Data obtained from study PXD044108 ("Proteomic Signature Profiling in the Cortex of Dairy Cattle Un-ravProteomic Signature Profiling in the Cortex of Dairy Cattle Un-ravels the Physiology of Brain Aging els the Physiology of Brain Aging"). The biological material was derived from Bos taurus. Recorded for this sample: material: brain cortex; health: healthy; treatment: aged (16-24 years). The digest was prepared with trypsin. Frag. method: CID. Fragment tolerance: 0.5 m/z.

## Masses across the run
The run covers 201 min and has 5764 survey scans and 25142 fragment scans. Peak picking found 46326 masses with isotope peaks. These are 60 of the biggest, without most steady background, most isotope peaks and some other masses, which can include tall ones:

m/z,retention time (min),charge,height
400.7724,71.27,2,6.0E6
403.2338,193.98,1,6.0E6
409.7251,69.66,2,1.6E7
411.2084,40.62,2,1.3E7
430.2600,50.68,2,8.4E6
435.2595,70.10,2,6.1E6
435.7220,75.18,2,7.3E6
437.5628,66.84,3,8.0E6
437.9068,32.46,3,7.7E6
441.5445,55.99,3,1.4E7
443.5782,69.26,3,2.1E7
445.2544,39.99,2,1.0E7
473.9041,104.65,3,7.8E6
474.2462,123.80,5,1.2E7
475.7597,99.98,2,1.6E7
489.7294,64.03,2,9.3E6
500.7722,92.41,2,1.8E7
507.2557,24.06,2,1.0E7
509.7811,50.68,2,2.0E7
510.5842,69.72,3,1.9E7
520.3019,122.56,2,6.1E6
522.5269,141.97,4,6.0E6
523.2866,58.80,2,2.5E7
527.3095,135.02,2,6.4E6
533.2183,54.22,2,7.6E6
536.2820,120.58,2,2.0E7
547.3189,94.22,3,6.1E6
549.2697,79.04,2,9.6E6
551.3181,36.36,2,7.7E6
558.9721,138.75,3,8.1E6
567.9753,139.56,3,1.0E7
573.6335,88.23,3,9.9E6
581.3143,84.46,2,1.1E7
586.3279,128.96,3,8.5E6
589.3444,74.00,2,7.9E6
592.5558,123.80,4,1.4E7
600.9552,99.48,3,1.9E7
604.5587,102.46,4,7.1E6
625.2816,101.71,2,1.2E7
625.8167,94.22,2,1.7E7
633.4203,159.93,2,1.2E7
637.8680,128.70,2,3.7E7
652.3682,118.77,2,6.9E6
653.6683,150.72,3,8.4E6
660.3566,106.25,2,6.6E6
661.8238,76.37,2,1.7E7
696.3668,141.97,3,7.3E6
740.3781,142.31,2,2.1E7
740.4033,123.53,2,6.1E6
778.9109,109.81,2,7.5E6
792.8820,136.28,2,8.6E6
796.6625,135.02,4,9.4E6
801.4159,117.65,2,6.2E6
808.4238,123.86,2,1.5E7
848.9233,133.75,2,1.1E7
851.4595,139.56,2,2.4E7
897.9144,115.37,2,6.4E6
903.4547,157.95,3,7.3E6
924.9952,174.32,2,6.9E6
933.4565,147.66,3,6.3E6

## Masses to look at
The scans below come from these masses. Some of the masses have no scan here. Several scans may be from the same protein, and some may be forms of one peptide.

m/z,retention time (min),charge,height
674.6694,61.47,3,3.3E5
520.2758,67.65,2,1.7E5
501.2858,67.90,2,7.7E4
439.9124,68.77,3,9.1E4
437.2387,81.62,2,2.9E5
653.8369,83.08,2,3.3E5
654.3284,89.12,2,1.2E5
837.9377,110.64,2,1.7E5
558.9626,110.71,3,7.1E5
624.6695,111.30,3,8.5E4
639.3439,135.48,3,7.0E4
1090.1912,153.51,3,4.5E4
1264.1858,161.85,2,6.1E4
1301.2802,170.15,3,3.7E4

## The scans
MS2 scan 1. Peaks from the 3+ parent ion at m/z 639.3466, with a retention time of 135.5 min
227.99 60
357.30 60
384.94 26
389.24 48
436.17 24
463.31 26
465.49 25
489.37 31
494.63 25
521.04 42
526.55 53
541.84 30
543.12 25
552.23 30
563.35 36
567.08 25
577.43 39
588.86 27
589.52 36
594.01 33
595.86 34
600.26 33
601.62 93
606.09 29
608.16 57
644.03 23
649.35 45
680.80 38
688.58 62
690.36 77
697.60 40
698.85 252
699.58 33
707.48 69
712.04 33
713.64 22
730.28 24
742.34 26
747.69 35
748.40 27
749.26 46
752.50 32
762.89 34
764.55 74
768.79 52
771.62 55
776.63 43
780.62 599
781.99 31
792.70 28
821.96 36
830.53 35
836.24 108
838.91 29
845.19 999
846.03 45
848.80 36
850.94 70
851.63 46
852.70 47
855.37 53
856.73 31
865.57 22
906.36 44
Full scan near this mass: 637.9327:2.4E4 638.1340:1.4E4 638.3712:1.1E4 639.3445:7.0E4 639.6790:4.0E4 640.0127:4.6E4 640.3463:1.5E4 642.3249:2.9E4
Likeliest peptide: NLEYVATSIHEAVTKIQ (prob. 0.99)
From: Aspartate aminotransferase, cytoplasmic (GOT1, P33097)
Labelled peaks: [(357.30, "b3"), (489.37, "y4"), (601.62, "y16^3+"), (690.36, "b6"), (698.85, "y13^2+"), (780.62, "y14^2+"), (836.24, "y15-H2O^2+"), (845.19, "y15^2+")]

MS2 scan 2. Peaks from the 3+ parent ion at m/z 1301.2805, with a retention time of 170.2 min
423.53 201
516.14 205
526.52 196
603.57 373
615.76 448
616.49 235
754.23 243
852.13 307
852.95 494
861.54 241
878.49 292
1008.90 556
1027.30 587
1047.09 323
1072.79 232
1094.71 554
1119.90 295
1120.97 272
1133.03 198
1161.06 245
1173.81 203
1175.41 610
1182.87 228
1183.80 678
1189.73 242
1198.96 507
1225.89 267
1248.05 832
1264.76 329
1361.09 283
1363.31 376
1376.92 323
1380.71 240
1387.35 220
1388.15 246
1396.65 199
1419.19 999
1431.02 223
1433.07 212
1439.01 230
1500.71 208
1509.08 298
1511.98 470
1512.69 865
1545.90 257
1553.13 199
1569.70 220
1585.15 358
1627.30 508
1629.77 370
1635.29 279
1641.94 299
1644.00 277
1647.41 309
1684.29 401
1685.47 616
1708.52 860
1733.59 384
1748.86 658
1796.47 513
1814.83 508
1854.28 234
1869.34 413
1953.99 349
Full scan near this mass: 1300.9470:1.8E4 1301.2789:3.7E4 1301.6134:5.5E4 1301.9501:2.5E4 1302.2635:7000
Likeliest peptide: EC(cam)EDVMDWINDKEAIVTSEELGQDLEHVEVLQK at M+1 (prob. 0.40); alternatively EC(cam)EDVMDWIN(deam)DKEAIVTSEELGQDLEHVEVLQK (prob. 0.25); alternatively EC(cam)EDVMDWINDKEAIVTSEELGQ(deam)DLEHVEVLQK (prob. 0.15); alternatively something else (prob. 0.20)
From: Spectrin alpha chain, non-erythrocytic 1 (SPTAN1, E1BFB0), if the peptide is right
Labelled peaks, taking the likeliest candidate: [(516.14, "b4-H2O"), (616.49, "y5"), (1027.30, "y18^2+"), (1094.71, "y9"), (1133.03, "b19^2+"), (1183.80, "y21^2+"), (1248.05, "y22^2+"), (1419.19, "y25^2+"), (1511.98, "y26^2+"), (1569.70, "y27^2+"), (1635.29, "y28^2+"), (1684.29, "y29^2+"), (1953.99, "y17")]

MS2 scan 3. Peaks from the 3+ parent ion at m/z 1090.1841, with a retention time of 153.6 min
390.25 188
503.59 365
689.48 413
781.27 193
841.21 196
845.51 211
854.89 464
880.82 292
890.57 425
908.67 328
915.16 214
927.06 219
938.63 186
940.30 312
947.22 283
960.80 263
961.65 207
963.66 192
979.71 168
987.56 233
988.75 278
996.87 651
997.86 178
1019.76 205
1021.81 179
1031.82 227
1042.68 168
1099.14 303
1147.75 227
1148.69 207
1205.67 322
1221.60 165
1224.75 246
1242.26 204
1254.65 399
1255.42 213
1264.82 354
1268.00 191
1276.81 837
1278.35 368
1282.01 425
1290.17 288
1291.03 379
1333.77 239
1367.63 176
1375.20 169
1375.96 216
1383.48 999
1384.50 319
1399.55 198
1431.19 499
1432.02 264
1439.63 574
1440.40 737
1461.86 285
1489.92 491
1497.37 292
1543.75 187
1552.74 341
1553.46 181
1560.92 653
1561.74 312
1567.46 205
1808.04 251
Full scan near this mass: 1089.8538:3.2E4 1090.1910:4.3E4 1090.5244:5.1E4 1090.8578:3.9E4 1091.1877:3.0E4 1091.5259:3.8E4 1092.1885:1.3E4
Likeliest peptide: GQRLEESLEYQQ(deam)FVANVEEEEAWINEK (prob. 0.50); alternatively GQRLEESLEYQ(deam)QFVANVEEEEAWINEK (prob. 0.20); alternatively GQRLEESLEYQQFVANVEEEEAWINEK at M+1 (prob. 0.05); alternatively something else (prob. 0.25)
From: Spectrin alpha chain, non-erythrocytic 1 (SPTAN1, E1BFB0), if the peptide is right
Labelled peaks, taking the likeliest candidate: [(390.25, "y3"), (503.59, "y4"), (689.48, "y5"), (781.27, "y13^2+"), (854.89, "b14^2+"), (890.57, "b15^2+"), (938.63, "b16-H2O^2+"), (1042.68, "b9"), (1147.75, "y9"), (1148.69, "y9 isotope"), (1205.67, "b10"), (1276.81, "y10"), (1282.01, "b22-H2O^2+"), (1291.03, "b22^2+"), (1333.77, "b11"), (1375.96, "y11"), (1440.40, "b24^2+"), (1489.92, "y12"), (1497.37, "b25^2+"), (1560.92, "y13"), (1561.74, "y13 isotope")]

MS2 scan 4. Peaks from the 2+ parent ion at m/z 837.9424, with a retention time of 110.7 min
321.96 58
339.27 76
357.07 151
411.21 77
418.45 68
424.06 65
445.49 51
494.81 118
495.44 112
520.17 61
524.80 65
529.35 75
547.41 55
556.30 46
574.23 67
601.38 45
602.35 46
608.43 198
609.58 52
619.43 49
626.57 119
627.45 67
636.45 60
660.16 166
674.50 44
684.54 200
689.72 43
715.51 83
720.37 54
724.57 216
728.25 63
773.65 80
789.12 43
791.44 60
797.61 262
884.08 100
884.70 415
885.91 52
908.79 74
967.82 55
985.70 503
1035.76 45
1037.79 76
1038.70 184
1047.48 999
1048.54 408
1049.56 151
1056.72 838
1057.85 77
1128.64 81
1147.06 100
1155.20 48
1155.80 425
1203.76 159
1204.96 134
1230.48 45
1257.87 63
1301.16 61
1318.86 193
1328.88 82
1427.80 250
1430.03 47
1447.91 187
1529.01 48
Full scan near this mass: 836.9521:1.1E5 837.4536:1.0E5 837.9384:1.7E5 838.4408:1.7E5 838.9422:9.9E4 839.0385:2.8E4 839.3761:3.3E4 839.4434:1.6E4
Likeliest peptide: NLEYVATSIHEAVTK (prob. 0.99)
From: Aspartate aminotransferase, cytoplasmic (GOT1, P33097)
Labelled peaks: [(339.27, "b3-H2O"), (418.45, "y4"), (547.41, "y5"), (601.38, "b5-H2O"), (602.35, "b5-NH3"), (619.43, "b5"), (660.16, "y12^2+"), (684.54, "y6"), (715.51, "y13-H2O^2+"), (724.57, "y13^2+"), (773.65, "b7-H2O"), (791.44, "b7"), (797.61, "y7"), (884.70, "y8"), (985.70, "y9"), (1038.70, "y10-H2O"), (1056.72, "y10"), (1057.85, "y10 isotope"), (1128.64, "b10"), (1155.80, "y11"), (1257.87, "b11"), (1318.86, "y12"), (1328.88, "b12"), (1427.80, "b13"), (1447.91, "y13"), (1529.01, "b14")]

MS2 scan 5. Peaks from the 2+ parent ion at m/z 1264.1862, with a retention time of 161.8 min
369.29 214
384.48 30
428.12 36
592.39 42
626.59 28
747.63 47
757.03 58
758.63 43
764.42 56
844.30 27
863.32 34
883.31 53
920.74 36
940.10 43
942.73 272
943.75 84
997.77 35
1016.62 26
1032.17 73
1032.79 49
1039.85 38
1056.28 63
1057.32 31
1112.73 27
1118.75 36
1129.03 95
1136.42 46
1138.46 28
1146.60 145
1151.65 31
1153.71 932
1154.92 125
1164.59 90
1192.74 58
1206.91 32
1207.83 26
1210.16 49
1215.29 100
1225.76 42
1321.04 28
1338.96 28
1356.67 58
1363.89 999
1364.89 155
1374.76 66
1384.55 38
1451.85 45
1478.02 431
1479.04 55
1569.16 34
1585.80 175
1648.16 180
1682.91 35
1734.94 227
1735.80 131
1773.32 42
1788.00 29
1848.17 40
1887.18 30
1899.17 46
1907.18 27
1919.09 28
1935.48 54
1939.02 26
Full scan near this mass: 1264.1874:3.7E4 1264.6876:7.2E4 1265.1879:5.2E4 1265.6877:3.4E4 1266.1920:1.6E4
Likeliest peptide: FSTSGLSISGLNPLPNPSYLLPPR (prob. 0.99)
From: Alpha-internexin (INA, Q08DH7)
Labelled peaks: [(369.29, "y3"), (758.63, "y6"), (942.73, "y8"), (943.75, "y8 isotope"), (1032.79, "b11-H2O"), (1146.60, "b12-H2O"), (1153.71, "y10"), (1164.59, "b12"), (1356.67, "b14-H2O"), (1363.89, "y12"), (1364.89, "y12 isotope"), (1374.76, "b14"), (1478.02, "y13"), (1479.04, "y13 isotope"), (1585.80, "b16"), (1648.16, "y15"), (1682.91, "b17"), (1734.94, "y16"), (1735.80, "y16 isotope"), (1848.17, "y17")]

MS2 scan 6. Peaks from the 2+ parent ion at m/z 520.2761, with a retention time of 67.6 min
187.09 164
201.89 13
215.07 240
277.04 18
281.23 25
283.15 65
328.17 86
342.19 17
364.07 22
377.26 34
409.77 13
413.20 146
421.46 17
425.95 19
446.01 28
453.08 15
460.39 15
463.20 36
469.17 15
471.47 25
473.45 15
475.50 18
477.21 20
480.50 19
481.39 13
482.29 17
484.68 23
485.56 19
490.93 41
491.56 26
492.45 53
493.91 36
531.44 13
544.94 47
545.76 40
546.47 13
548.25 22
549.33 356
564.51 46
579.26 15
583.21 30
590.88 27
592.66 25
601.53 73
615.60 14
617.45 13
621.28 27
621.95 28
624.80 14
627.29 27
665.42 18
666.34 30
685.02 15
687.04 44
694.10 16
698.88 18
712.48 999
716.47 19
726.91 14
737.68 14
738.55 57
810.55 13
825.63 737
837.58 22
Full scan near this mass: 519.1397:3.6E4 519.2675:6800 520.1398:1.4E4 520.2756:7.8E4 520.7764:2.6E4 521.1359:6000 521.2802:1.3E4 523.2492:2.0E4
Likeliest peptide: TLIYGDTTR (prob. 0.99)
From: a variant or close relative of IGL@ protein (IGL@, Q3T101)
Labelled peaks: [(187.09, "a2"), (215.07, "b2"), (328.17, "b3"), (377.26, "y3"), (413.20, "y7^2+"), (492.45, "y4"), (548.25, "b5"), (549.33, "y5"), (712.48, "y6"), (825.63, "y7")]

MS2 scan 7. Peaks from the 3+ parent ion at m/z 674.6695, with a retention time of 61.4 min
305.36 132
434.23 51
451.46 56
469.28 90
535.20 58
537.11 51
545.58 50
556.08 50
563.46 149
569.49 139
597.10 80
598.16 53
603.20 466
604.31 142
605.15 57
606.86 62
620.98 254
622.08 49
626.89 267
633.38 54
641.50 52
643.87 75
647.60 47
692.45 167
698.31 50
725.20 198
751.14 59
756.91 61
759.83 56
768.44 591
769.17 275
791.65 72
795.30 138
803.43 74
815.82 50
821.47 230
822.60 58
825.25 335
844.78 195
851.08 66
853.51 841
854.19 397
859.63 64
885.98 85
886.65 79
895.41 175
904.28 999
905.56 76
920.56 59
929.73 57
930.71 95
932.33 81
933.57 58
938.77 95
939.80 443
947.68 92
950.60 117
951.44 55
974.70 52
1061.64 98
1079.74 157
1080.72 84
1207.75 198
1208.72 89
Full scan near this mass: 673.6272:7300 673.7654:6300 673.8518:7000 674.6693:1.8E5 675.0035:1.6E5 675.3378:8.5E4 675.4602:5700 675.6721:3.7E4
Likeliest peptide: GSATGLSLKKEEEEEEASK (prob. 0.99)
From: Alpha-internexin (INA, Q08DH7)
Labelled peaks: [(305.36, "y3"), (537.11, "b11^2+"), (563.46, "y5"), (569.49, "y15^3+"), (603.20, "y16^3+"), (692.45, "y6"), (725.20, "y12^2+"), (768.44, "y13^2+"), (795.30, "b15^2+"), (803.43, "y7-H2O"), (821.47, "y7"), (822.60, "y7 isotope"), (825.25, "y14^2+"), (844.78, "y15-H2O^2+"), (853.51, "y15^2+"), (859.63, "b16^2+"), (895.41, "b17^2+ or y16-H2O^2+"), (904.28, "y16^2+"), (929.73, "b18-H2O^2+"), (938.77, "b18^2+"), (939.80, "y17^2+"), (950.60, "y8"), (951.44, "y8 isotope"), (1061.64, "y9-H2O"), (1079.74, "y9"), (1080.72, "y9 isotope"), (1207.75, "y10"), (1208.72, "y10 isotope")]

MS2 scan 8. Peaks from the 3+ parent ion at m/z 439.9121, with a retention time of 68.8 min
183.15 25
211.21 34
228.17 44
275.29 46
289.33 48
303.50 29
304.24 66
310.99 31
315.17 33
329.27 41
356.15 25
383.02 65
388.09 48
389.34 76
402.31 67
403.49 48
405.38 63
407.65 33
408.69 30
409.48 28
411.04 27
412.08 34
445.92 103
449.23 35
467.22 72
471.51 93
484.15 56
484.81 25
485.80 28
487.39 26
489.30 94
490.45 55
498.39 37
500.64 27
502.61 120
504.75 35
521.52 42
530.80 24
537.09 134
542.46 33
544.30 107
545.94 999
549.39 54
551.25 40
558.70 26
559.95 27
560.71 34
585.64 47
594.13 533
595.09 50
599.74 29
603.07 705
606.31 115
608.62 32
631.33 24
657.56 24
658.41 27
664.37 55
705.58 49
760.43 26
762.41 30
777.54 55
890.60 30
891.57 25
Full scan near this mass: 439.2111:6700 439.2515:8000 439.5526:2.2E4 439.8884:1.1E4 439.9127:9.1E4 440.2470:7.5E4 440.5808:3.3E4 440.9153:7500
Likeliest peptide: INSIIIDNC(cam)KK (prob. 0.99)
From: Adenylyl cyclase-associated protein (CAP2, A0A3Q1MG38)
Labelled peaks: [(228.17, "b2"), (315.17, "b3"), (445.92, "y7^2+"), (502.61, "y8^2+"), (537.09, "y9-H2O^2+"), (545.94, "y9^2+"), (549.39, "y4"), (594.13, "y10-H2O^2+"), (603.07, "y10^2+"), (664.37, "y5"), (777.54, "y6"), (890.60, "y7")]

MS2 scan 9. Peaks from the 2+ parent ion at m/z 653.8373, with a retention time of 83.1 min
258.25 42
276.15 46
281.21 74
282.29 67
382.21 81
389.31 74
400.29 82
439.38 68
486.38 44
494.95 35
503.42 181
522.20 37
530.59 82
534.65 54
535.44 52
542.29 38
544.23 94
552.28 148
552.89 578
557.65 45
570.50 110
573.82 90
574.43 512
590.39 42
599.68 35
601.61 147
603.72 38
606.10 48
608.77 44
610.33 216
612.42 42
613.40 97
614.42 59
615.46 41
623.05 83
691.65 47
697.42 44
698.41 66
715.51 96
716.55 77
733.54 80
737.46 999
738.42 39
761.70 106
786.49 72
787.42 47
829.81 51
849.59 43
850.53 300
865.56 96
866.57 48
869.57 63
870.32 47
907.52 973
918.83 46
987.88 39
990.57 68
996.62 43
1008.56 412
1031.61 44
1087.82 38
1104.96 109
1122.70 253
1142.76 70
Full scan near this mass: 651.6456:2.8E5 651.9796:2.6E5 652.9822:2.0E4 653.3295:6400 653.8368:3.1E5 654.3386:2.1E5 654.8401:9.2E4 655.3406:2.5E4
Likeliest peptide: SPNTGLYANLEK (prob. 0.99)
From: NAD-dependent protein deacetylase sirtuin-2 (SIRT2, F6QK60)
Labelled peaks: [(258.25, "y2-H2O"), (276.15, "y2"), (281.21, "b3-H2O"), (382.21, "b4-H2O"), (389.31, "y3"), (400.29, "b4"), (439.38, "b5-H2O"), (486.38, "y4-NH3"), (503.42, "y4"), (552.28, "b6-H2O"), (552.89, "y10-H2O^2+"), (570.50, "b6"), (574.43, "y5"), (601.61, "y11-H2O^2+"), (610.33, "y11^2+"), (715.51, "b7-H2O"), (733.54, "b7"), (737.46, "y6"), (738.42, "y6 isotope"), (786.49, "b8-H2O"), (850.53, "y7"), (907.52, "y8"), (990.57, "y9-H2O"), (1008.56, "y9"), (1031.61, "b10"), (1122.70, "y10"), (1142.76, "b11-H2O")]

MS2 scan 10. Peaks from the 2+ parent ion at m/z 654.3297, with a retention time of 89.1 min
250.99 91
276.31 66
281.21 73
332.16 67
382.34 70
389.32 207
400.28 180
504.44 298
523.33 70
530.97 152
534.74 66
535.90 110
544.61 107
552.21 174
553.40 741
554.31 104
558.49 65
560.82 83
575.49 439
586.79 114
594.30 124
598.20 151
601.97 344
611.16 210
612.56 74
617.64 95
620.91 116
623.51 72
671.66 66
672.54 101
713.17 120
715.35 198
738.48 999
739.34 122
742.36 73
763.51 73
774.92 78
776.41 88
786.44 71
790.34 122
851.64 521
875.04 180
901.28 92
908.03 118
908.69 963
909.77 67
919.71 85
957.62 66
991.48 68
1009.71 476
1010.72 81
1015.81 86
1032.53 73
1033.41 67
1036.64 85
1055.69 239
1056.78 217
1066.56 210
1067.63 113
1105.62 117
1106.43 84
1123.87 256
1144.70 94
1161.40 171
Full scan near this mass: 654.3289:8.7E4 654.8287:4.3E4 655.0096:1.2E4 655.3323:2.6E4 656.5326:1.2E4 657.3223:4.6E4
Against scan 9, the neutral mass is about 0.98 Da heavier. Shared peaks include that scan's b4, y2 and y3.
Likeliest peptide: SPNTGLYAN(deam)LEK (prob. 0.99)
From: NAD-dependent protein deacetylase sirtuin-2 (SIRT2, F6QK60)
Labelled peaks: [(276.31, "y2"), (281.21, "b3-H2O"), (382.34, "b4-H2O"), (389.32, "y3"), (400.28, "b4"), (504.44, "y4"), (553.40, "b6-NH3 or y10-H2O^2+"), (558.49, "y5-NH3"), (575.49, "y5"), (601.97, "y11-H2O^2+"), (611.16, "y11^2+"), (738.48, "y6"), (739.34, "y6 isotope"), (786.44, "b8-H2O"), (851.64, "y7"), (908.69, "y8"), (909.77, "y8 isotope"), (919.71, "b9"), (1009.71, "y9"), (1010.72, "y9 isotope"), (1032.53, "b10"), (1105.62, "y10-H2O"), (1106.43, "y10-H2O isotope"), (1123.87, "y10"), (1144.70, "b11-NH3")]

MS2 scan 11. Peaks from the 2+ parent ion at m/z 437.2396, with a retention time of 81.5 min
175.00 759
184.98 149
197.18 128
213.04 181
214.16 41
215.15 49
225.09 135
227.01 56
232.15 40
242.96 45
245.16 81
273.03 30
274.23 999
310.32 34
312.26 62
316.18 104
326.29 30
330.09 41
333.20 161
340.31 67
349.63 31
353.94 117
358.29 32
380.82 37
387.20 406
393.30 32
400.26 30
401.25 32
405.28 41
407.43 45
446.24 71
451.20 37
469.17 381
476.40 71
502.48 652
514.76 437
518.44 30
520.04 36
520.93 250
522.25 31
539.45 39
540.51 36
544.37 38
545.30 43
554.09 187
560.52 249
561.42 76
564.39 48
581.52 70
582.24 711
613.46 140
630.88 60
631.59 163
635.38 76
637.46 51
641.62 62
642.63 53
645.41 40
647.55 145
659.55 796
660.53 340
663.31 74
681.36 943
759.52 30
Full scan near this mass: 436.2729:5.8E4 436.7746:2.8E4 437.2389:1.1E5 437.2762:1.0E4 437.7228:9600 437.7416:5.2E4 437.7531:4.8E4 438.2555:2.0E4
Likeliest peptide: ELEDLVR (prob. 0.85); alternatively something else (prob. 0.15)
From: NAD-dependent protein deacetylase sirtuin-2 (SIRT2, F6QK60)
Labelled peaks: [(175.00, "y1"), (215.15, "a2"), (225.09, "b2-H2O"), (274.23, "y2"), (316.18, "y5^2+"), (387.20, "y3"), (469.17, "b4-H2O"), (502.48, "y4"), (582.24, "b5-H2O"), (613.46, "y5-H2O"), (631.59, "y5"), (681.36, "b6-H2O")]

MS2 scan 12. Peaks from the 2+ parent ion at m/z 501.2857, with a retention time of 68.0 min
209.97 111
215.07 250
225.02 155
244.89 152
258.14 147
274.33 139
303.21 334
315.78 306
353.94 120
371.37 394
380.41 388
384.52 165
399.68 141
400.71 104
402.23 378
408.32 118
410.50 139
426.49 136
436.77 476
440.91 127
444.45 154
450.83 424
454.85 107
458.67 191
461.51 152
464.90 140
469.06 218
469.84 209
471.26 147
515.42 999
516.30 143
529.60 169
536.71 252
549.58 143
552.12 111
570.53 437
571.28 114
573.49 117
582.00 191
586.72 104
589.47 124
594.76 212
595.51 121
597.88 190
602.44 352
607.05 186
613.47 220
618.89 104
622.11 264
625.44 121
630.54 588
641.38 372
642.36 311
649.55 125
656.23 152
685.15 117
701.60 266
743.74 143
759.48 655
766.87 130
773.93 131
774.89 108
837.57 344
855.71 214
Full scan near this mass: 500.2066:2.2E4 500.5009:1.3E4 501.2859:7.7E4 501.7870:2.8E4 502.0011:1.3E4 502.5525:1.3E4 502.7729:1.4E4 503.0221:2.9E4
Relative to scan 11, the neutral mass is about 128.09 Da heavier. Moved by the same mass: that scan's y1 to 303.21 (y2 here), y2 to 402.23 (y3 here), y3 to 515.42 (y4 here), y4 to 630.54 (y5 here), y5 to 759.48 (y6 here).
Likeliest peptide: ELEDLVRK (prob. 0.99)
From: NAD-dependent protein deacetylase sirtuin-2 (SIRT2, F6QK60)
Labelled peaks: [(215.07, "a2"), (225.02, "b2-H2O"), (303.21, "y2"), (315.78, "y5^2+"), (380.41, "y6^2+"), (402.23, "y3"), (436.77, "y7^2+"), (515.42, "y4"), (516.30, "y4 isotope"), (630.54, "y5"), (759.48, "y6"), (837.57, "b7-H2O")]

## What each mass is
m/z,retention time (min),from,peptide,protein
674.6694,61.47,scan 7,GSATGLSLKKEEEEEEASK,INA
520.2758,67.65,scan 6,TLIYGDTTR,a variant or close relative of IGL@
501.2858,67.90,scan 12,ELEDLVRK,SIRT2
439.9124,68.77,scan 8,INSIIIDNC(cam)KK,CAP2
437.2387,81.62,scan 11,ELEDLVR,SIRT2
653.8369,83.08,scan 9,SPNTGLYANLEK,SIRT2
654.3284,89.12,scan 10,SPNTGLYAN(deam)LEK,SIRT2
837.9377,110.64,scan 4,NLEYVATSIHEAVTK,GOT1
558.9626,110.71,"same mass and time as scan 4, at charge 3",NLEYVATSIHEAVTK,GOT1
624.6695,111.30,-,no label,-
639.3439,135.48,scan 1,NLEYVATSIHEAVTKIQ,GOT1
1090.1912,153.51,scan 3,GQRLEESLEYQQ(deam)FVANVEEEEAWINEK (uncertain),"SPTAN1, if the peptide is right"
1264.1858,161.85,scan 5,FSTSGLSISGLNPLPNPSYLLPPR,INA
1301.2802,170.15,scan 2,EC(cam)EDVMDWINDKEAIVTSEELGQDLEHVEVLQK at M+1 (only a guess),"SPTAN1, if the peptide is right"

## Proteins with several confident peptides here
- Scans 1 and 4: 2 peptides of Aspartate aminotransferase, cytoplasmic (GOT1, P33097). These scans cover residues 397-413 of its 413 residues.
- Scans 5 and 7: 2 peptides of Alpha-internexin (INA, Q08DH7). These scans cover residues 407-430 and 439-457 of its 499 residues.
- Scans 9, 10, 11 and 12: 3 peptides of NAD-dependent protein deacetylase sirtuin-2 (SIRT2, F6QK60). These scans cover residues 165-176 and 407-414 of its 457 residues.